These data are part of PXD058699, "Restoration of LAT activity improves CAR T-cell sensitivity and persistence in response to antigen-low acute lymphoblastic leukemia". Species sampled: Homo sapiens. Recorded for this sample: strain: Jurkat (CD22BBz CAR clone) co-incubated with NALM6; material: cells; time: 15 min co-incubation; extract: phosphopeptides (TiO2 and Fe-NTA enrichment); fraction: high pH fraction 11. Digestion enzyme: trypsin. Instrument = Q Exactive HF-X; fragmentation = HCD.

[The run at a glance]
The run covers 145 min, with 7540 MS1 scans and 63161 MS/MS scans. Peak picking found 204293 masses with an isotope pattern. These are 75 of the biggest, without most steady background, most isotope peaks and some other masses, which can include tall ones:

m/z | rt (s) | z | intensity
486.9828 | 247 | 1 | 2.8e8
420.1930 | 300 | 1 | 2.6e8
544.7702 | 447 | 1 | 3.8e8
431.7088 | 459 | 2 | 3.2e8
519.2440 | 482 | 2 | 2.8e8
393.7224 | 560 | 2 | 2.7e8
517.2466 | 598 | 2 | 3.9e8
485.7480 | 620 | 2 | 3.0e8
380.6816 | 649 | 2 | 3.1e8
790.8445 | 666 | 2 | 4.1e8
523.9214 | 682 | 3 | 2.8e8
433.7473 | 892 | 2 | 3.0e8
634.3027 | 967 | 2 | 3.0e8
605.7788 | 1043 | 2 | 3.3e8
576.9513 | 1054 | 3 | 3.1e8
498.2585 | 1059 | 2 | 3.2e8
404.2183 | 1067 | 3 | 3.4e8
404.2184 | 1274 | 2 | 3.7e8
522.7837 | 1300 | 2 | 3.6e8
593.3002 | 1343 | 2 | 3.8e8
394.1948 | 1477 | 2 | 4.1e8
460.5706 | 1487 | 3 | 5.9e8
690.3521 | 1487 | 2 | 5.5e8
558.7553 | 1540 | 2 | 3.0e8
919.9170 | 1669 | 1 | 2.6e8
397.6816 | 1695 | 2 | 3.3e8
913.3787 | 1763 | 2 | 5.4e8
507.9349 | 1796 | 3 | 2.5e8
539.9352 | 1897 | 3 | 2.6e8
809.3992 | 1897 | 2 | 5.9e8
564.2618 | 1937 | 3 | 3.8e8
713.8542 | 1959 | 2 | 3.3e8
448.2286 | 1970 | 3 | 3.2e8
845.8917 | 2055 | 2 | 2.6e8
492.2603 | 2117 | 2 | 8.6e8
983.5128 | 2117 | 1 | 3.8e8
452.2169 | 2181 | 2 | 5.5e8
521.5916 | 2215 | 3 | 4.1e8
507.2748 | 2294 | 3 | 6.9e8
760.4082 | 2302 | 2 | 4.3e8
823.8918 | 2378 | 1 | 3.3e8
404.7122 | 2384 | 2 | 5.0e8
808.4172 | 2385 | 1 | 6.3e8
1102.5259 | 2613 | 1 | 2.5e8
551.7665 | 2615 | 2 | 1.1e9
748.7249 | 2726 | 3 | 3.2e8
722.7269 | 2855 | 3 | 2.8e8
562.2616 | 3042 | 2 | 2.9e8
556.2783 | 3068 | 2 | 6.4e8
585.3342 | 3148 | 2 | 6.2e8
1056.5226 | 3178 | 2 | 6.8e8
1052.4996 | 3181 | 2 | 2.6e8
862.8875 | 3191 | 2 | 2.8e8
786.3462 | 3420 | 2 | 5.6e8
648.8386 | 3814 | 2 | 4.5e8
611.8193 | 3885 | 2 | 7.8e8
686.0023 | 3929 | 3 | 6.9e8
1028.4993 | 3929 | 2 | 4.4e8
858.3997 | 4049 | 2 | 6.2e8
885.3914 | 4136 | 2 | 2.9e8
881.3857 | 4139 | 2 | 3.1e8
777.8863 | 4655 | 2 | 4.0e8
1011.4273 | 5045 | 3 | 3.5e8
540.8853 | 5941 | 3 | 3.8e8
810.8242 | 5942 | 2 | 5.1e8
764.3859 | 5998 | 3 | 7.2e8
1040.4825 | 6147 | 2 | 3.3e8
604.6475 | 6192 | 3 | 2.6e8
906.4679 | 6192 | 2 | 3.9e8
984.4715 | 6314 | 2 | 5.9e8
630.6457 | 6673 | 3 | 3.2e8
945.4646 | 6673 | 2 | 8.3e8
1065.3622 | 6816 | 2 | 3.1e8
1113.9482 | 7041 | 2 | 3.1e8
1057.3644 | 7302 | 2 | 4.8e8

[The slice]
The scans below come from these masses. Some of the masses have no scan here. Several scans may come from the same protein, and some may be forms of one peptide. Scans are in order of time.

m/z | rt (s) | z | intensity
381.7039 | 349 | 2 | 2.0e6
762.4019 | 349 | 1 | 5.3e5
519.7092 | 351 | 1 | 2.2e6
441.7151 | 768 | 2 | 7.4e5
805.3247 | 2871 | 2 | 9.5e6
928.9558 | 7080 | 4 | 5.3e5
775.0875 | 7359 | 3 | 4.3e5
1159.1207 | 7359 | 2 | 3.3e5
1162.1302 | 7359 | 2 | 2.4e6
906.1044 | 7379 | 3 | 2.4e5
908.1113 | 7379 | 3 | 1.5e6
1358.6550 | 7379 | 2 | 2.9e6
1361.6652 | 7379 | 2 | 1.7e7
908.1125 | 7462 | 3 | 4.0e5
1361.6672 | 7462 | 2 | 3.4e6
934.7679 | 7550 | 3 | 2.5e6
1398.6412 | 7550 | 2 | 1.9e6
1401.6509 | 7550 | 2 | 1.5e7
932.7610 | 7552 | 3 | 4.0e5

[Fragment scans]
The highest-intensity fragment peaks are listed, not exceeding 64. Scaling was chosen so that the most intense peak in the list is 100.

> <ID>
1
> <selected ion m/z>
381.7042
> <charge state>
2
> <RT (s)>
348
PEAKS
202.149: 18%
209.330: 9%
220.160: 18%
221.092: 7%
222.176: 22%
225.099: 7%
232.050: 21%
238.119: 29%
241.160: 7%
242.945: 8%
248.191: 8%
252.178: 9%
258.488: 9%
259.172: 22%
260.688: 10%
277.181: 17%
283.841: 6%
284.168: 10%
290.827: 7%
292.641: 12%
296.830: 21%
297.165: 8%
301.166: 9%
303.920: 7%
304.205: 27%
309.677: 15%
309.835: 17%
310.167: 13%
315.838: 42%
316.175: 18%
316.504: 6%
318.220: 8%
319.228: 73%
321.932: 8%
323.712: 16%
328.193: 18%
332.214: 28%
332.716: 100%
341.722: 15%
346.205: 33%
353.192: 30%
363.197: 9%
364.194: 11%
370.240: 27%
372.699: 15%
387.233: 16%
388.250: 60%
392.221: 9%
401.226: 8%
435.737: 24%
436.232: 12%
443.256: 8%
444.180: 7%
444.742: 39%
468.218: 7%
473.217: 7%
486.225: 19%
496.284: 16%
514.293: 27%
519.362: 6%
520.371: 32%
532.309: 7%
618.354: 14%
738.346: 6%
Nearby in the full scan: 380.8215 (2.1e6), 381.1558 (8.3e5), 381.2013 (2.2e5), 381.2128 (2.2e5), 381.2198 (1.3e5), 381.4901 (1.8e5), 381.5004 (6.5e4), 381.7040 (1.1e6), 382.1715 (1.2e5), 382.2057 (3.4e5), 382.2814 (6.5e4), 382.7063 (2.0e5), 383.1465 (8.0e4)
Peptide: GSK(+4)S(ph)PAK(+4)
Reliability: 0.99
Other possibilities: n/a
Source protein: E3 ubiquitin-protein ligase HUWE1 (HUWE1, Q7Z6Z7)
Labelled peaks: 202.149 (internal-SK(+4)-H2O), 220.160 (internal-SK(+4)), 222.176 (y2), 259.172 (b3-H2O), 260.688 (y5-H3PO4^2), 277.181 (b3), 301.166 (y5-NH3^2), 304.205 (y6-H3PO4^2), 309.677 (y5^2), 319.228 (y3), 332.716 (p-H3PO4^2), 346.205 (b4-H3PO4), 353.192 (y6^2), 372.699 (p-H2O^2), 388.250 (y4-H3PO4), 443.256 (b5-H3PO4), 444.180 (b4), 468.218 (y4-H2O), 486.225 (y4), 514.293 (b6-H3PO4), 520.371 (y5-H3PO4), 618.354 (y5)

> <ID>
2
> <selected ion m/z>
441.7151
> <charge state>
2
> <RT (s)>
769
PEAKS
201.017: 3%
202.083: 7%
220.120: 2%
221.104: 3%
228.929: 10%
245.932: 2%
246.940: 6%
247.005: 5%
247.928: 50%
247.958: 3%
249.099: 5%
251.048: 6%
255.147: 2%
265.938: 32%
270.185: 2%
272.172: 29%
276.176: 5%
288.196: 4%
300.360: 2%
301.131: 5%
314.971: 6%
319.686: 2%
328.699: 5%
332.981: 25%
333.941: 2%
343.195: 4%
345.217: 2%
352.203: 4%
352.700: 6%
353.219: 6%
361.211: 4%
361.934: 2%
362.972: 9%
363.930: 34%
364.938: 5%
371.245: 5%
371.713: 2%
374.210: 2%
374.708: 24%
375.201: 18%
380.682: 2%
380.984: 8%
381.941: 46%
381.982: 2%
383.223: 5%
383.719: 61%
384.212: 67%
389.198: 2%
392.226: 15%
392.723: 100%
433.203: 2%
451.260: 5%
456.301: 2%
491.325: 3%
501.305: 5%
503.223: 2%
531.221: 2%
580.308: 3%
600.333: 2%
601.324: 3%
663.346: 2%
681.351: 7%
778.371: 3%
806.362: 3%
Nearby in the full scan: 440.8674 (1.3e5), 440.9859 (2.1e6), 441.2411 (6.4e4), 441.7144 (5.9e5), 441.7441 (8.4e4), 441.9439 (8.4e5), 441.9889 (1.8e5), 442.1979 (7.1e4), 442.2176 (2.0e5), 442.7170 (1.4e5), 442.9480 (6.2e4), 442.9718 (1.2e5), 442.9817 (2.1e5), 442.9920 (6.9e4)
Peptide: SNTEYHK(+4)
Reliability: 0.45
Other possibilities: something else [0.55]
Source protein: E3 ubiquitin-protein ligase HUWE1 (HUWE1, Q7Z6Z7), if the peptide is right
Labelled peaks: 202.083 (b2), 270.185 (y2-H2O), 288.196 (y2), 389.198 (y6-H2O^2), 433.203 (p-NH3^2), 451.260 (y3), 580.308 (y4), 663.346 (y5-H2O), 681.351 (y5), 778.371 (y6-NH3)

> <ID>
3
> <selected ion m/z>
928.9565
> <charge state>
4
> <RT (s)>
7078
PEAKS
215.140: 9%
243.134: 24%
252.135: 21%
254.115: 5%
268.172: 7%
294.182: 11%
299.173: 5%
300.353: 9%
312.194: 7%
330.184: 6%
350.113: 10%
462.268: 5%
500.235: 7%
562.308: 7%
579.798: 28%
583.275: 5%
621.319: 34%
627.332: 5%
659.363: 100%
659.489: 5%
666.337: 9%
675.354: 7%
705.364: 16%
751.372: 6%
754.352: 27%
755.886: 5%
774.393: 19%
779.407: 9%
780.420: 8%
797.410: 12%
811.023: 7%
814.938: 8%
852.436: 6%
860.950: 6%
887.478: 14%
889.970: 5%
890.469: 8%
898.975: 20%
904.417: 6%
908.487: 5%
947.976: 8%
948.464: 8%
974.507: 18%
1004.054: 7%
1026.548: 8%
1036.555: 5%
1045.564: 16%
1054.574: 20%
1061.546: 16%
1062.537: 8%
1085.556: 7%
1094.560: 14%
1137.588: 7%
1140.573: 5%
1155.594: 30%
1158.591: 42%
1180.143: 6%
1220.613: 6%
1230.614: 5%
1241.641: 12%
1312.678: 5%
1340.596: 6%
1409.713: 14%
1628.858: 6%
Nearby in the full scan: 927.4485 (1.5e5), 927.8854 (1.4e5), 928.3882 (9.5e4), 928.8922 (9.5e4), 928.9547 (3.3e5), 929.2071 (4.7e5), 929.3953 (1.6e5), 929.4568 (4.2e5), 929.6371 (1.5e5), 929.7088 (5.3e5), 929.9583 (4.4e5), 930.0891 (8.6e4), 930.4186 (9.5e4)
Peptide: ESQLAHIK(+4)DEPPPLS(ph)PAPLTPAT(ph)PSSLDPFFSR(+6)
Reliability: 0.99
Other possibilities: n/a
Source protein: E3 ubiquitin-protein ligase HUWE1 (HUWE1, Q7Z6Z7)
Labelled peaks: 215.140 (internal-LT), 268.172 (y2), 294.182 (internal-PLT-H2O), 312.194 (internal-PLT), 330.184 (y5^2), 350.113 (internal-PAT(ph)), 500.235 (internal-PSSLD), 562.308 (y4), 579.798 (y10^2), 621.319 (y11-H3PO4^2), 659.363 (y5), 675.354 (b12^2), 705.364 (y13-H3PO4^2), 754.352 (y13^2), 755.886 (y14-H3PO4^2), 774.393 (y6), 779.407 (b7), 780.420 (b14^2), 814.938 (b15-H3PO4^2), 860.950 (y16-H3PO4^2), 887.478 (y7), 898.975 (b17-H3PO4^2), 947.976 (b17^2), 974.507 (y8), 1004.054 (b19-H3PO4^2), 1026.548 (b9), 1054.574 (b20-H3PO4^2), 1061.546 (y9), 1094.560 (b20-H2O^2), 1137.588 (b10-H2O), 1140.573 (y10-H2O), 1155.594 (b10), 1158.591 (y10), 1230.614 (y23-H3PO4^2), 1241.641 (y11-H3PO4), 1312.678 (y12-H3PO4), 1409.713 (y13-H3PO4), 1628.858 (b15-H3PO4)

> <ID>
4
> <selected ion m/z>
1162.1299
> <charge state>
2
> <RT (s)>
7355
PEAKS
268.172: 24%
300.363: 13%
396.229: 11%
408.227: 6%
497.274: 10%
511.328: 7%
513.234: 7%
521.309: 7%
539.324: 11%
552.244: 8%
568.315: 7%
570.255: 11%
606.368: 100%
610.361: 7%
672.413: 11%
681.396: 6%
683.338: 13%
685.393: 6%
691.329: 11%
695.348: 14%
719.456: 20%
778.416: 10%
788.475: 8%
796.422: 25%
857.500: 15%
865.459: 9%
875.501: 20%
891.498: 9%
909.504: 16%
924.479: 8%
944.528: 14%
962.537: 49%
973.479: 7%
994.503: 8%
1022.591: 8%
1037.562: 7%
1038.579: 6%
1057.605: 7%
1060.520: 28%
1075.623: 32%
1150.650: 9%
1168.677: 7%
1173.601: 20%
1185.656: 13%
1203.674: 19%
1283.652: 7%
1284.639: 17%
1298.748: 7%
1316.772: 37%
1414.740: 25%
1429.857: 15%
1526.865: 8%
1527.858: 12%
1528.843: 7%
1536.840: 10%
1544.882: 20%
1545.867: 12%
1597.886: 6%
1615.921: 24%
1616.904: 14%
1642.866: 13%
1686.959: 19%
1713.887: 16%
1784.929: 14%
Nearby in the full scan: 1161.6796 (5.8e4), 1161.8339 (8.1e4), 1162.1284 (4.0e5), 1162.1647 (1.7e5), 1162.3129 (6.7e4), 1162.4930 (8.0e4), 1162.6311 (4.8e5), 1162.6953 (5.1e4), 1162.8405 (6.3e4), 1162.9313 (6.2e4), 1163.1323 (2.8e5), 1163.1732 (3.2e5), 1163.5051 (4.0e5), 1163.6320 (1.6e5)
Peptide: LLGPSAAADILQLSSS(ph)LPLQSR(+6)
Reliability: 0.90
Other possibilities: LLGPSAAADILQLSS(ph)SLPLQSR(+6) [0.05]
Localization is not certain.
Source protein: E3 ubiquitin-protein ligase HUWE1 (HUWE1, Q7Z6Z7)
Labelled peaks (first sequence): 268.172 (y2), 396.229 (y3), 511.328 (a6), 513.234 (internal-PSAAAD), 521.309 (b6-H2O), 539.324 (b6), 606.368 (y5), 610.361 (b7), 681.396 (b8), 719.456 (y6), 778.416 (b9-H2O), 788.475 (y7-H3PO4), 796.422 (b9), 875.501 (y8-H3PO4), 891.498 (b10-H2O), 909.504 (b10), 962.537 (y9-H3PO4), 973.479 (y8), 1022.591 (b11), 1060.520 (y9), 1075.623 (y10-H3PO4), 1150.650 (b12), 1173.601 (y10), 1203.674 (y11-H3PO4), 1283.652 (y11-H2O), 1284.639 (y11-NH3), 1316.772 (y12-H3PO4), 1414.740 (y12), 1429.857 (y13-H3PO4), 1544.882 (y14-H3PO4), 1615.921 (y15-H3PO4), 1642.866 (y14), 1686.959 (y16-H3PO4), 1713.887 (y15), 1784.929 (y16)

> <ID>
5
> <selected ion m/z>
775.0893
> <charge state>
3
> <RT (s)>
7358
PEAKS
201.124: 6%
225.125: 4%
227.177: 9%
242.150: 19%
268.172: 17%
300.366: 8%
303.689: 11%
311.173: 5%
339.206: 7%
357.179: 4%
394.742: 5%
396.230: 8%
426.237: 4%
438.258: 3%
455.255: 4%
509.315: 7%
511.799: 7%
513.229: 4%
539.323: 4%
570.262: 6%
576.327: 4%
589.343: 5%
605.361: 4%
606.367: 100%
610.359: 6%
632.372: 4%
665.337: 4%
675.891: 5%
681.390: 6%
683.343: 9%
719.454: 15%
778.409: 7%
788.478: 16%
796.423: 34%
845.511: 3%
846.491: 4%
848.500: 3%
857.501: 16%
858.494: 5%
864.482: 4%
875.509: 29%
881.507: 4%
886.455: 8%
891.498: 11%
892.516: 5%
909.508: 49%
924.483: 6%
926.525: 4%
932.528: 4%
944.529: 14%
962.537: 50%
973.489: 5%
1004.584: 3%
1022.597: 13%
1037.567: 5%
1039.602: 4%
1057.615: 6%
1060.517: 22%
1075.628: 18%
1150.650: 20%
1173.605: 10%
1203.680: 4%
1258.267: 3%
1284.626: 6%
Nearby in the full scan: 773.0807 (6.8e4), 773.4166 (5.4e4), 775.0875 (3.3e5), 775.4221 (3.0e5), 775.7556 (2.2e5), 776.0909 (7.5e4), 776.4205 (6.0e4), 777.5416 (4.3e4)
The same neutral mass as scan 4, in a different charge state and at about the same time. The peaks in common include that scan's b12, y2, y3, y5, y6, y8, y9 and y10.
Peptide: LLGPSAAADILQLSSS(ph)LPLQSR(+6)
Reliability: 0.99
Other possibilities: n/a
Source protein: E3 ubiquitin-protein ligase HUWE1 (HUWE1, Q7Z6Z7)
Labelled peaks: 201.124 (internal-LS), 227.177 (b2), 242.150 (internal-LQ), 268.172 (y2), 303.689 (y5^2), 339.206 (internal-PLQ), 394.742 (y7-H3PO4^2), 396.230 (y3), 426.237 (internal-PLQS), 438.258 (y8-H3PO4^2), 509.315 (y4), 539.323 (b6), 589.343 (y5-NH3), 606.367 (y5), 610.359 (b7), 681.390 (b8), 719.454 (y6), 778.409 (b9-H2O), 788.478 (y7-H3PO4), 796.423 (b9), 875.509 (y8-H3PO4), 881.507 (a10), 886.455 (y7), 891.498 (b10-H2O), 909.508 (b10), 962.537 (y9-H3PO4), 973.489 (y8), 1004.584 (b11-H2O), 1022.597 (b11), 1060.517 (y9), 1075.628 (y10-H3PO4), 1150.650 (b12), 1173.605 (y10), 1203.680 (y11-H3PO4), 1284.626 (y11-NH3)

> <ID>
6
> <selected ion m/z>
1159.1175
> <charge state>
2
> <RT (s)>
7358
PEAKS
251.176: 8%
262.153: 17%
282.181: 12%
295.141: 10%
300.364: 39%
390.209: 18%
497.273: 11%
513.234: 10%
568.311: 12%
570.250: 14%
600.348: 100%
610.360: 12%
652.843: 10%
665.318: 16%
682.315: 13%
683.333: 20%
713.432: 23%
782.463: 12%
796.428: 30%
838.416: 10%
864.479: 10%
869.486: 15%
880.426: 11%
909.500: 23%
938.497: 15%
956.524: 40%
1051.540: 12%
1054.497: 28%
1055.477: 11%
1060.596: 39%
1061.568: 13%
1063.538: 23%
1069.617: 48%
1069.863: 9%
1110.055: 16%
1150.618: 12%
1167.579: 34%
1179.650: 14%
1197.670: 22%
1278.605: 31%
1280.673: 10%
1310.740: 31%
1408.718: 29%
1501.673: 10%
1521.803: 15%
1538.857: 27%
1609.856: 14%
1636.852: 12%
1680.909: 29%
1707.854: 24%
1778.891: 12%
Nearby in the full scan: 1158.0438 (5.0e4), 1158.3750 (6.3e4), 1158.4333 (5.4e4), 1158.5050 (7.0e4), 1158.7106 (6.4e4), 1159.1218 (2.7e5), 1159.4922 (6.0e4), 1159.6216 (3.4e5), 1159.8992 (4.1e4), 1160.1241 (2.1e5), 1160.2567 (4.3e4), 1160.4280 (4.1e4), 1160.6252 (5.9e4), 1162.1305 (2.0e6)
Compared with scan 4, this peptide measures about 6.02 Da lighter. Shared peaks include scan 4's b7, b9 and b10. Shifted by that mass: scan 4's y2 to 262.153, y3 to 390.209, y5 to 600.348, y6 to 713.432, y9 to 1054.497.
Peptide: LLGPSAAADILQLSSS(ph)LPLQSR
Reliability: 0.95
Other possibilities: n/a
Source protein: E3 ubiquitin-protein ligase HUWE1 (HUWE1, Q7Z6Z7)
Labelled peaks: 262.153 (y2), 390.209 (y3), 513.234 (internal-PSAAAD), 600.348 (y5), 610.360 (b7), 713.432 (y6), 782.463 (y7-H3PO4), 796.428 (b9), 869.486 (y8-H3PO4), 880.426 (y7), 909.500 (b10), 956.524 (y9-H3PO4), 1054.497 (y9), 1069.617 (y10-H3PO4), 1150.618 (p-NH3^2), 1167.579 (y10), 1197.670 (y11-H3PO4), 1278.605 (y11-NH3), 1310.740 (y12-H3PO4), 1408.718 (y12), 1521.803 (y13), 1538.857 (y14-H3PO4), 1636.852 (y14), 1680.909 (y16-H3PO4), 1707.854 (y15), 1778.891 (y16)

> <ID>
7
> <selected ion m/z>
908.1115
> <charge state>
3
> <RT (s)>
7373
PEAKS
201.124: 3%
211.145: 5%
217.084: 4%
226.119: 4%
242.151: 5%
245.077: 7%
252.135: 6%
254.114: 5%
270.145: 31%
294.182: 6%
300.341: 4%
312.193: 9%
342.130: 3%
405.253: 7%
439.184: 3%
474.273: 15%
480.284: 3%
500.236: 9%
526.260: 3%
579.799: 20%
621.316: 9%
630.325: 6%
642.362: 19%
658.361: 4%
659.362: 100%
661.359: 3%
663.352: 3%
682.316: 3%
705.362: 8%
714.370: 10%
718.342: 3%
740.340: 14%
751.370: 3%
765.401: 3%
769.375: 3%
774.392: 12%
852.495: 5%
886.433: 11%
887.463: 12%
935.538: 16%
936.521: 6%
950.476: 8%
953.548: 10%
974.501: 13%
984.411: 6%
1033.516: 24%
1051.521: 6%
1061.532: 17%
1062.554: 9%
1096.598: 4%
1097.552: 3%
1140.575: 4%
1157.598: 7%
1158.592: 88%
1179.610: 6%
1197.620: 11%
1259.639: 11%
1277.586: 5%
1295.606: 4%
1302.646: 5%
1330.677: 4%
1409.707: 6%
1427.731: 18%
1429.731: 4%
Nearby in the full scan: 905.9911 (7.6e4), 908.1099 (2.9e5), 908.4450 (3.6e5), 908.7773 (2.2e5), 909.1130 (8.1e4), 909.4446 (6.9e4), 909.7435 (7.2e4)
Relative to scan 3, the neutral mass is about 990.48 Da lighter. Shared peaks include scan 3's y5, y6, y8, y9, y10 and y10^2.
Peptide: DEPPPLS(ph)PAPLTPATPSSLDPFFSR(+6)
Reliability: 0.99
Other possibilities: n/a
Source protein: E3 ubiquitin-protein ligase HUWE1 (HUWE1, Q7Z6Z7)
Labelled peaks: 201.124 (internal-SL), 211.145 (internal-PL), 217.084 (a2), 245.077 (b2), 252.135 (internal-TPA-H2O), 270.145 (internal-TPA), 294.182 (internal-PLT-H2O), 312.193 (internal-PLT), 342.130 (b3), 405.253 (internal-PPPL), 439.184 (b4), 480.284 (internal-PAPLT), 500.236 (internal-PSSLD), 579.799 (y10^2), 621.316 (y11-H2O^2), 630.325 (y11^2), 659.362 (y5), 705.362 (y13-H2O^2), 714.370 (y13^2), 718.342 (b7-H3PO4), 774.392 (y6), 886.433 (b9-H3PO4), 974.501 (y8), 984.411 (b9), 1061.532 (y9), 1140.575 (y10-H2O), 1158.592 (y10), 1197.620 (b12-H3PO4), 1259.639 (y11), 1277.586 (b12-H2O), 1295.606 (b12), 1330.677 (y12), 1409.707 (y13-H2O), 1427.731 (y13)

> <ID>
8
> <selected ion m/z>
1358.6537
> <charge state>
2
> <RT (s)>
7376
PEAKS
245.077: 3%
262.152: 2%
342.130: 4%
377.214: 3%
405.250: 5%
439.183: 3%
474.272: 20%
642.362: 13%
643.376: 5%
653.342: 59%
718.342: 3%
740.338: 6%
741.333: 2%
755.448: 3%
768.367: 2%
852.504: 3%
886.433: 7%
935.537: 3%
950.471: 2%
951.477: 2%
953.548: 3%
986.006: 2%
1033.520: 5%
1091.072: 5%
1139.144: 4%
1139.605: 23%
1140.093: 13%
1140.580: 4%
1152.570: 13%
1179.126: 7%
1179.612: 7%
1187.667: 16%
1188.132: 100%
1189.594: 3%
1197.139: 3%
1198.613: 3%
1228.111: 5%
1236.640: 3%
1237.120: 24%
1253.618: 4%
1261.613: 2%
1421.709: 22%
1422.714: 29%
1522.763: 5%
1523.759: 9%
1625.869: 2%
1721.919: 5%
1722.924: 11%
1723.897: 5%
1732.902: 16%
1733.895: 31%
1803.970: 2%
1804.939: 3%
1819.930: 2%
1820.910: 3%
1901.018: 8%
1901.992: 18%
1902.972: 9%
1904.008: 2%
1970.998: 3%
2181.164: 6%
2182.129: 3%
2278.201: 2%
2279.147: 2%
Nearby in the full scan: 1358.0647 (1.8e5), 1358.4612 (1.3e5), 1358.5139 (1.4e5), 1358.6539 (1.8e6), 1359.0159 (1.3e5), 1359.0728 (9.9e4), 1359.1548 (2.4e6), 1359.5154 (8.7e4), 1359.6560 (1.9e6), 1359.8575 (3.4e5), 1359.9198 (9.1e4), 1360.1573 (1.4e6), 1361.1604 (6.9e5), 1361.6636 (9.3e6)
Relative to scan 7, the neutral mass is about 6.02 Da lighter. Recurring here: scan 7's b2, b3 and b4. Shifted by that mass: that scan's y5 to 653.342, y6 to 768.367, y10 to 1152.570, y11 to 1253.618, y13 to 1421.709.
Peptide: DEPPPLS(ph)PAPLTPATPSSLDPFFSR
Reliability: 0.99
Other possibilities: n/a
Source protein: E3 ubiquitin-protein ligase HUWE1 (HUWE1, Q7Z6Z7)
Labelled peaks: 245.077 (b2), 262.152 (y2), 342.130 (b3), 405.250 (internal-PPPL), 439.183 (b4), 653.342 (y5), 718.342 (b7-H3PO4), 768.367 (y6), 886.433 (b9-H3PO4), 950.471 (y8-H2O), 951.477 (y8-H2O isotope), 1152.570 (y10), 1228.111 (y23-NH3^2), 1253.618 (y11), 1421.709 (y13), 1422.714 (y13 isotope), 1522.763 (y14), 1523.759 (y14 isotope), 1732.902 (y16), 1733.895 (y16 isotope)

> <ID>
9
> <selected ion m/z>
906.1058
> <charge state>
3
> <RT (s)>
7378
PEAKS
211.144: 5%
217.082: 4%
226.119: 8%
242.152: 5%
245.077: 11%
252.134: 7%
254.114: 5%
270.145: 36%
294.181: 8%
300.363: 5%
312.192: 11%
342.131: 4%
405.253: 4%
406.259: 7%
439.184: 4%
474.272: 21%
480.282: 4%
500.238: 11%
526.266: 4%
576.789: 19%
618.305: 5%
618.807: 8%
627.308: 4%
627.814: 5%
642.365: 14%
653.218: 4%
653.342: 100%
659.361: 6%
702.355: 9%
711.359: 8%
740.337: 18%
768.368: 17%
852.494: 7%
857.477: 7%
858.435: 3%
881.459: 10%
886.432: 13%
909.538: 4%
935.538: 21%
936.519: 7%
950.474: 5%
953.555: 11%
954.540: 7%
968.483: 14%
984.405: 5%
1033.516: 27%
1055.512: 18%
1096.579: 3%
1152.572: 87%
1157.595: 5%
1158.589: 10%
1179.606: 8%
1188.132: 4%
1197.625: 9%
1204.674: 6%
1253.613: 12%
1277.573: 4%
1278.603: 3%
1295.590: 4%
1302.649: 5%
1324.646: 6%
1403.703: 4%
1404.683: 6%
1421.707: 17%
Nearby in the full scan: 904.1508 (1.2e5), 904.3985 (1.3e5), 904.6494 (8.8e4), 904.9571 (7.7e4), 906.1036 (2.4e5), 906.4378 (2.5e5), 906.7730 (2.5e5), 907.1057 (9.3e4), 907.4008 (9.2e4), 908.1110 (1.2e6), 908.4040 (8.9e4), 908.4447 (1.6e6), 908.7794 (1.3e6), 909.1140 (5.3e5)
The same neutral mass as scan 8, in a different charge state and at about the same time. Shared peaks include scan 8's b2, b3, b4, y5, y6, y10, y11 and y13.
Peptide: DEPPPLS(ph)PAPLTPATPSSLDPFFSR
Reliability: 0.99
Other possibilities: n/a
Source protein: E3 ubiquitin-protein ligase HUWE1 (HUWE1, Q7Z6Z7)
Labelled peaks: 211.144 (internal-PL), 217.082 (a2), 245.077 (b2), 252.134 (internal-TPA-H2O), 270.145 (internal-TPA), 294.181 (internal-PLT-H2O), 312.192 (internal-PLT), 342.131 (b3), 405.253 (internal-PPPL), 439.184 (b4), 480.282 (internal-PAPLT), 500.238 (internal-PSSLD), 576.789 (y10^2), 618.305 (y11-H2O^2), 618.807 (y11-NH3^2), 627.308 (y11^2), 627.814 (y11^2 isotope), 653.342 (y5), 702.355 (y13-H2O^2), 711.359 (y13^2), 768.368 (y6), 858.435 (y16-NH3^2), 881.459 (y7), 886.432 (b9-H3PO4), 950.474 (y8-H2O), 968.483 (y8), 984.405 (b9), 1055.512 (y9), 1096.579 (b11-H3PO4), 1152.572 (y10), 1197.625 (b12-H3PO4), 1253.613 (y11), 1277.573 (b12-H2O), 1295.590 (b12), 1324.646 (y12), 1403.703 (y13-H2O), 1404.683 (y13-NH3), 1421.707 (y13)

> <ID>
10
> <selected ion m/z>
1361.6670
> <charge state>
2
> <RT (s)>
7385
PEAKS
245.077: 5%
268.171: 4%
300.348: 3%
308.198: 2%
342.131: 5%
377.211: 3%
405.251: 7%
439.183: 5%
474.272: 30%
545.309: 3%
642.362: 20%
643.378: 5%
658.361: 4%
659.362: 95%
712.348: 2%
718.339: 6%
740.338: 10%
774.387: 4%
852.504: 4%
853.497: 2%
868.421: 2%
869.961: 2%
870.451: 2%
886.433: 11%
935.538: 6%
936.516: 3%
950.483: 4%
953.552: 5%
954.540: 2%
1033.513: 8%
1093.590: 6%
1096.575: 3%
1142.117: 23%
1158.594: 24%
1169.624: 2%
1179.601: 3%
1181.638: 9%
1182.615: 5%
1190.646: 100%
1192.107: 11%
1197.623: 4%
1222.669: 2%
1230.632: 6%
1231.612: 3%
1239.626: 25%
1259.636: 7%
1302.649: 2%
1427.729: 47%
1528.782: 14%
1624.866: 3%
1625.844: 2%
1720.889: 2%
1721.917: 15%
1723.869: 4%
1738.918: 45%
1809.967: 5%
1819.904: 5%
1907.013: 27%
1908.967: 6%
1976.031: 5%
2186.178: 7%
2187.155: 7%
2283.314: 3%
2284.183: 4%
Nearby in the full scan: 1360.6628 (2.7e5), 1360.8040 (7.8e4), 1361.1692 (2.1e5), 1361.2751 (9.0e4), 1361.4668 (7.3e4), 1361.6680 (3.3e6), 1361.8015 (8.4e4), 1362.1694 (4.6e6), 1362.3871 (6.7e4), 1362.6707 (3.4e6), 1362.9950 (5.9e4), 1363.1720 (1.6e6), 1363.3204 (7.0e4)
The same neutral mass as scan 7, in a different charge state and at about the same time. Recurring here: that scan's b2, b3, b4, y5, y6, y10, y11 and y13.
Peptide: DEPPPLS(ph)PAPLTPATPSSLDPFFSR(+6)
Reliability: 0.99
Other possibilities: n/a
Source protein: E3 ubiquitin-protein ligase HUWE1 (HUWE1, Q7Z6Z7)
Labelled peaks: 245.077 (b2), 268.171 (y2), 308.198 (internal-PPL), 342.131 (b3), 405.251 (internal-PPPL), 439.183 (b4), 659.362 (y5), 718.339 (b7-H3PO4), 774.387 (y6), 869.961 (y16^2), 870.451 (y7-NH3), 886.433 (b9-H3PO4), 1093.590 (y21-H3PO4^2), 1096.575 (b11-H3PO4), 1142.117 (y22-H3PO4^2), 1158.594 (y10), 1190.646 (y23-H3PO4^2), 1197.623 (b12-H3PO4), 1230.632 (y23-H2O^2), 1239.626 (y23^2), 1259.636 (y11), 1427.729 (y13), 1528.782 (y14), 1720.889 (y16-H2O), 1738.918 (y16), 1809.967 (y17), 1907.013 (y18), 1976.031 (y19-H3PO4), 2186.178 (y21-H3PO4)

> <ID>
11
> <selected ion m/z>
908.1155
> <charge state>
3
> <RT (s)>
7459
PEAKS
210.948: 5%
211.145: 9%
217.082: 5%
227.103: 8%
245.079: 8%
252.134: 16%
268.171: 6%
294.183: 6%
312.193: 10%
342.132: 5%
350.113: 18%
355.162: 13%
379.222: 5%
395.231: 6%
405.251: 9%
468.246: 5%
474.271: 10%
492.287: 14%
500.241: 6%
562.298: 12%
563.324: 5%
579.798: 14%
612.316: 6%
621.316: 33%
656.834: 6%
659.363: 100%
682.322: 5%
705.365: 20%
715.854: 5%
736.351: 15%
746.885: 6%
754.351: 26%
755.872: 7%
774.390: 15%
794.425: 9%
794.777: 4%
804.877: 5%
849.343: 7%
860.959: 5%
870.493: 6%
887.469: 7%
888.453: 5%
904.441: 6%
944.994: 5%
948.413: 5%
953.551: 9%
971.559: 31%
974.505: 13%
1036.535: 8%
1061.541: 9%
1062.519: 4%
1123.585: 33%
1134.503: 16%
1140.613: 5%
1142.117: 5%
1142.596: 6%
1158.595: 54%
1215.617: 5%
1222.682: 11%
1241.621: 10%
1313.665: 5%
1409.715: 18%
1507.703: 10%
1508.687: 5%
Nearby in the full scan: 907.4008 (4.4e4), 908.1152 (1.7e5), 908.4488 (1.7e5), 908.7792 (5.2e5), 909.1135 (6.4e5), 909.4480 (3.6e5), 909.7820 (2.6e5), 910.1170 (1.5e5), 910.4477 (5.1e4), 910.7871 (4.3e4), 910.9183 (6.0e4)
The same neutral mass as scan 10, in a different charge state. A modification may sit on another residue here, which would move the fragments between the two sites. The peaks in common include scan 10's b2, b3, y2, y5, y6 and y10.
Peptide: DEPPPLSPAPLTPAT(ph)PSSLDPFFSR(+6)
Reliability: 0.99
Other possibilities: n/a
Source protein: E3 ubiquitin-protein ligase HUWE1 (HUWE1, Q7Z6Z7)
Labelled peaks: 211.145 (internal-PL), 217.082 (a2), 227.103 (internal-EP), 245.079 (b2), 268.171 (y2), 294.183 (internal-PLT-H2O), 312.193 (internal-PLT), 342.132 (b3), 350.113 (internal-PAT(ph)), 395.231 (internal-PPLS), 405.251 (internal-PPPL), 563.324 (internal-PPLSPA), 579.798 (y10^2), 621.316 (y11-H3PO4^2), 656.834 (y12-H3PO4^2), 659.363 (y5), 705.365 (y13-H3PO4^2), 736.351 (b7), 754.351 (y13^2), 774.390 (y6), 804.877 (y14^2), 860.959 (y16-H3PO4^2), 887.469 (y7), 904.441 (b9), 944.994 (y18-H3PO4^2), 974.505 (y8), 1061.541 (y9), 1142.117 (y22-H3PO4^2), 1158.595 (y10), 1215.617 (b12), 1241.621 (y11-H3PO4), 1409.715 (y13-H3PO4), 1507.703 (y13)

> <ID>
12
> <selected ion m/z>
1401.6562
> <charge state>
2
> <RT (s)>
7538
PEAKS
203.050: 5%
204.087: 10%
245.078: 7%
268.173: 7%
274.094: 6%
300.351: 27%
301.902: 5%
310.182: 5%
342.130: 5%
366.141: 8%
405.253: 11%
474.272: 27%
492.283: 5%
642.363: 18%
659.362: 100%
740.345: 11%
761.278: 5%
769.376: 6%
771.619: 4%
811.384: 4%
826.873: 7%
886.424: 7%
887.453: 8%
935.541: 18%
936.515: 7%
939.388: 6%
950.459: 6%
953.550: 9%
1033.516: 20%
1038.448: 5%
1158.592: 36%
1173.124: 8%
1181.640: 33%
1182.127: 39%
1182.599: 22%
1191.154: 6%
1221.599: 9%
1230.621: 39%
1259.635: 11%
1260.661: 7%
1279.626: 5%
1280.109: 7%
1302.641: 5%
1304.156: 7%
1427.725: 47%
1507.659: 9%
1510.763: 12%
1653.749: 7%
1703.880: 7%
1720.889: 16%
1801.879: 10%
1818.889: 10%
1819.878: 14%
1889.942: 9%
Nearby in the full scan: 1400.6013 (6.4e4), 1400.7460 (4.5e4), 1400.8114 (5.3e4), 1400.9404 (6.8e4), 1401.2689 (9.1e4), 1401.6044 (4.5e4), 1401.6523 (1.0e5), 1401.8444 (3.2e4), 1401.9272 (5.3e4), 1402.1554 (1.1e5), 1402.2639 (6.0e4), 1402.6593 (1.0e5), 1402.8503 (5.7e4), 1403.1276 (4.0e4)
Compared with scan 11, this peptide measures about 79.97 Da heavier. Shared peaks include that scan's b2, b3, y2, y5 and y10.
Peptide: DEPPPLS(ph)PAPLT(ph)PATPSSLDPFFSR(+6)
Reliability: 0.90
Other possibilities: n/a
Source protein: E3 ubiquitin-protein ligase HUWE1 (HUWE1, Q7Z6Z7)
Labelled peaks: 245.078 (b2), 268.173 (y2), 342.130 (b3), 405.253 (internal-PPPL), 659.362 (y5), 886.424 (b9-H3PO4), 1158.592 (y10), 1230.621 (y23-H3PO4^2), 1259.635 (y11), 1279.626 (y23^2), 1427.725 (y13), 1510.763 (y14-H3PO4), 1720.889 (y16-H3PO4), 1801.879 (y16-NH3), 1818.889 (y16), 1819.878 (y16 isotope), 1889.942 (y17)

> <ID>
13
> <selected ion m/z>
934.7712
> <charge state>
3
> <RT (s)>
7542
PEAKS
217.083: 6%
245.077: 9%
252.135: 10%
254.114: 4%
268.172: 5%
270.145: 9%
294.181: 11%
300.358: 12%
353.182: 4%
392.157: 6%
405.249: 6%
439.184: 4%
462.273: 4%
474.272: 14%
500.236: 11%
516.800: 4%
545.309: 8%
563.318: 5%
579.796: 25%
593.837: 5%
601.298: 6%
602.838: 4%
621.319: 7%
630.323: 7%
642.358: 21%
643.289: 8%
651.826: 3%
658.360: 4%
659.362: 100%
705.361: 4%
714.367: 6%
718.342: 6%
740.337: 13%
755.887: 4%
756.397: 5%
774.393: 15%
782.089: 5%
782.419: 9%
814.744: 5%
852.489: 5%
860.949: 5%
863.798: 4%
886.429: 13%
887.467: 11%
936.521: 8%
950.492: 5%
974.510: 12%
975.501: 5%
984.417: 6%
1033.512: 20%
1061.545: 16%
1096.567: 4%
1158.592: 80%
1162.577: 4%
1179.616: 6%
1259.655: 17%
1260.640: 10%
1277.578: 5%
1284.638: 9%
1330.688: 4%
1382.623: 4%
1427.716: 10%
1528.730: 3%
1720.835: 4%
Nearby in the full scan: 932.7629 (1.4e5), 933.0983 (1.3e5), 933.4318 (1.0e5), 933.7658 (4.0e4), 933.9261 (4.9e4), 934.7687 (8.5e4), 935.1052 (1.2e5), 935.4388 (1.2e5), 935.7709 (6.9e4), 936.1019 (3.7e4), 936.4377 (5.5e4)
Same neutral mass as scan 12, at another charge and at about the same time. Shared peaks include scan 12's b2, y2, y5, y10, y11 and y13.
Peptide: DEPPPLS(ph)PAPLT(ph)PATPSSLDPFFSR(+6)
Reliability: 0.99
Other possibilities: n/a
Source protein: E3 ubiquitin-protein ligase HUWE1 (HUWE1, Q7Z6Z7)
Labelled peaks: 217.083 (a2), 245.077 (b2), 252.135 (internal-PAT-H2O), 268.172 (y2), 270.145 (internal-PAT), 392.157 (internal-PLT(ph)), 405.249 (internal-PPPL), 439.184 (b4), 500.236 (internal-PSSLD), 579.796 (y10^2), 621.319 (y11-H2O^2), 630.323 (y11^2), 643.289 (internal-PPLS(ph)PA), 659.362 (y5), 705.361 (y13-H2O^2), 714.367 (y13^2), 718.342 (b7-H3PO4), 755.887 (y14-H3PO4^2), 774.393 (y6), 860.949 (y16-H3PO4^2), 886.429 (b9-H3PO4), 887.467 (y7), 974.510 (y8), 984.417 (b9), 1061.545 (y9), 1096.567 (b11-H3PO4), 1158.592 (y10), 1259.655 (y11), 1277.578 (b12-H3PO4), 1330.688 (y12), 1427.716 (y13)

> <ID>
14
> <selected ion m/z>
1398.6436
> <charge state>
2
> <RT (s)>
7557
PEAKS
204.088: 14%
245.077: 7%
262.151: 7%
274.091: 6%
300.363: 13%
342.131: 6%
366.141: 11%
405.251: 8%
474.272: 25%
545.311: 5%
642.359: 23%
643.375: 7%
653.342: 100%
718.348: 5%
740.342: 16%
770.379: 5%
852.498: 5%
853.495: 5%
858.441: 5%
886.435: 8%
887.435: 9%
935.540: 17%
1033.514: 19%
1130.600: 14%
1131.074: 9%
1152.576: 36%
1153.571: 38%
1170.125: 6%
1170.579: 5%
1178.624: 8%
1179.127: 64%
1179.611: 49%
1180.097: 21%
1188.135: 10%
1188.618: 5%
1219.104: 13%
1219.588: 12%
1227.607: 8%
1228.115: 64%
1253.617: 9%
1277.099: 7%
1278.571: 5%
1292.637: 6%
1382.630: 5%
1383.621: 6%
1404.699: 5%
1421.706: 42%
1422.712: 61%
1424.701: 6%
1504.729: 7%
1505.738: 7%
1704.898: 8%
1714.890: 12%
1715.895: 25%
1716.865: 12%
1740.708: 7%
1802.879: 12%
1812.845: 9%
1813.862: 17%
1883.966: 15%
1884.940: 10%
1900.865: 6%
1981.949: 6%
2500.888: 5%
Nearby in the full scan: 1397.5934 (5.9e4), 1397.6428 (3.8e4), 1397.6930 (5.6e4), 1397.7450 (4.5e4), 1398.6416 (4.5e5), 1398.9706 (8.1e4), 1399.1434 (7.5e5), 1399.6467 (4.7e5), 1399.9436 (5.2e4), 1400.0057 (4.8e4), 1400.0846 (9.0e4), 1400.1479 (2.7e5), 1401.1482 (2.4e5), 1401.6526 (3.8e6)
Compared with scan 9, this peptide measures about 79.98 Da heavier. Shared peaks include scan 9's b2, b3, y5, y10, y11 and y13.
Peptide: DEPPPLS(ph)PAPLT(ph)PATPSSLDPFFSR
Reliability: 0.90
Other possibilities: n/a
Source protein: E3 ubiquitin-protein ligase HUWE1 (HUWE1, Q7Z6Z7)
Labelled peaks: 245.077 (b2), 262.151 (y2), 342.131 (b3), 405.251 (internal-PPPL), 653.342 (y5), 718.348 (b7-H3PO4), 886.435 (b9-H3PO4), 887.435 (b9-H3PO4 isotope), 1152.576 (y10), 1153.571 (y10 isotope), 1227.607 (y23-H3PO4^2), 1253.617 (y11), 1421.706 (y13), 1422.712 (y13 isotope), 1714.890 (y16-H3PO4), 1812.845 (y16), 1813.862 (y16 isotope)

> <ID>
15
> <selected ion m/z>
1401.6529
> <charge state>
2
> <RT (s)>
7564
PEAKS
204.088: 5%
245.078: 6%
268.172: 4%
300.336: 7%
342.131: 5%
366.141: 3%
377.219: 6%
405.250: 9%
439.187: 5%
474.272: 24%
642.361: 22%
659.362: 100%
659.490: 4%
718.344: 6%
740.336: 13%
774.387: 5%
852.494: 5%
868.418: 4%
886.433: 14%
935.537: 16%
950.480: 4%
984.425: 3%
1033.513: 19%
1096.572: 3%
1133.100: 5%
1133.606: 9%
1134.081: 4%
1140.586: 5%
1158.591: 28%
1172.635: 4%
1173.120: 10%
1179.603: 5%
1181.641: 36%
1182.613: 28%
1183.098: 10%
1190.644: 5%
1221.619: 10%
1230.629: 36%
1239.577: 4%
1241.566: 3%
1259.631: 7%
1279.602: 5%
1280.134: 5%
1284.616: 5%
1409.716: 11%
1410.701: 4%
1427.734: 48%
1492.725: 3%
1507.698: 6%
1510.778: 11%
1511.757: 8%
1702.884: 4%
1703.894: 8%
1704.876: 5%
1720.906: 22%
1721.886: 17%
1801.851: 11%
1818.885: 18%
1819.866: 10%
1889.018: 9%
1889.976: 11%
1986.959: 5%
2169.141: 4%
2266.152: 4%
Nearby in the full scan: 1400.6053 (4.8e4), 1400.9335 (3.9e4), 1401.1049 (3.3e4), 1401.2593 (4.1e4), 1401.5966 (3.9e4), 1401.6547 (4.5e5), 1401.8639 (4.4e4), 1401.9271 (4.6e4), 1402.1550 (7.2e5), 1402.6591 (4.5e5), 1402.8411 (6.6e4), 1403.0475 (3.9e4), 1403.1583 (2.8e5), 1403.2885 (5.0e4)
Same neutral mass as scan 13, at another charge and at about the same time. Recurring here: that scan's b4, b9, y2, y5, y6, y10, y11 and y13.
Peptide: DEPPPLS(ph)PAPLT(ph)PATPSSLDPFFSR(+6)
Reliability: 0.98
Other possibilities: n/a
Source protein: E3 ubiquitin-protein ligase HUWE1 (HUWE1, Q7Z6Z7)
Labelled peaks: 245.078 (b2), 268.172 (y2), 342.131 (b3), 405.250 (internal-PPPL), 439.187 (b4), 659.362 (y5), 718.344 (b7-H3PO4), 774.387 (y6), 886.433 (b9-H3PO4), 984.425 (b9), 1096.572 (b11-H3PO4), 1140.586 (y10-H2O), 1158.591 (y10), 1230.629 (y23-H3PO4^2), 1259.631 (y11), 1279.602 (y23^2), 1409.716 (y13-H2O), 1410.701 (y13-NH3), 1427.734 (y13), 1510.778 (y14-H3PO4), 1720.906 (y16-H3PO4), 1801.851 (y16-NH3), 1818.885 (y16), 1889.018 (y18-H3PO4), 1986.959 (y18), 2266.152 (y21-H3PO4)

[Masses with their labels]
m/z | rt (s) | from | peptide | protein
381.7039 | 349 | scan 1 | GSK(+4)S(ph)PAK(+4) | HUWE1
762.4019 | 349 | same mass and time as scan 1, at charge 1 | GSK(+4)S(ph)PAK(+4) | HUWE1
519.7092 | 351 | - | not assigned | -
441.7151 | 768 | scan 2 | SNTEYHK(+4) (only a guess) | HUWE1, if the peptide is right
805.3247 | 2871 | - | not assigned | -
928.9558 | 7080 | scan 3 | ESQLAHIK(+4)DEPPPLS(ph)PAPLTPAT(ph)PSSLDPFFSR(+6) | HUWE1
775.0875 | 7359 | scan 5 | LLGPSAAADILQLSSS(ph)LPLQSR(+6) | HUWE1
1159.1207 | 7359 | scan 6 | LLGPSAAADILQLSSS(ph)LPLQSR | HUWE1
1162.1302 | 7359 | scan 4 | LLGPSAAADILQLSSS(ph)LPLQSR(+6) (site uncertain) | HUWE1
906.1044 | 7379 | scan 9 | DEPPPLS(ph)PAPLTPATPSSLDPFFSR | HUWE1
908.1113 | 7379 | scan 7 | DEPPPLS(ph)PAPLTPATPSSLDPFFSR(+6) | HUWE1
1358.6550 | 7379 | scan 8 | DEPPPLS(ph)PAPLTPATPSSLDPFFSR | HUWE1
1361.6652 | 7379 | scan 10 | DEPPPLS(ph)PAPLTPATPSSLDPFFSR(+6) | HUWE1
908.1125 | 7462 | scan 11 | DEPPPLSPAPLTPAT(ph)PSSLDPFFSR(+6) | HUWE1
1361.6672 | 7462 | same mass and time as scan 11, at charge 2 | DEPPPLSPAPLTPAT(ph)PSSLDPFFSR(+6) | HUWE1
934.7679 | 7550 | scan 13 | DEPPPLS(ph)PAPLT(ph)PATPSSLDPFFSR(+6) | HUWE1
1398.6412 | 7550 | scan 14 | DEPPPLS(ph)PAPLT(ph)PATPSSLDPFFSR | HUWE1
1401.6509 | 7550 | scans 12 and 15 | DEPPPLS(ph)PAPLT(ph)PATPSSLDPFFSR(+6) | HUWE1
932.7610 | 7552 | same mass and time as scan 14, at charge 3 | DEPPPLS(ph)PAPLT(ph)PATPSSLDPFFSR | HUWE1

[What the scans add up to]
- Scans 1, 3, 4, 5, 6, 7, 8, 9, 10, 11, 12, 13, 14 and 15: 4 peptides of E3 ubiquitin-protein ligase HUWE1 (HUWE1, Q7Z6Z7). These scans cover residues 2580-2601, 3552-3558 and 3905-3937 of its 4374 residues. Scan 2 may belong here too.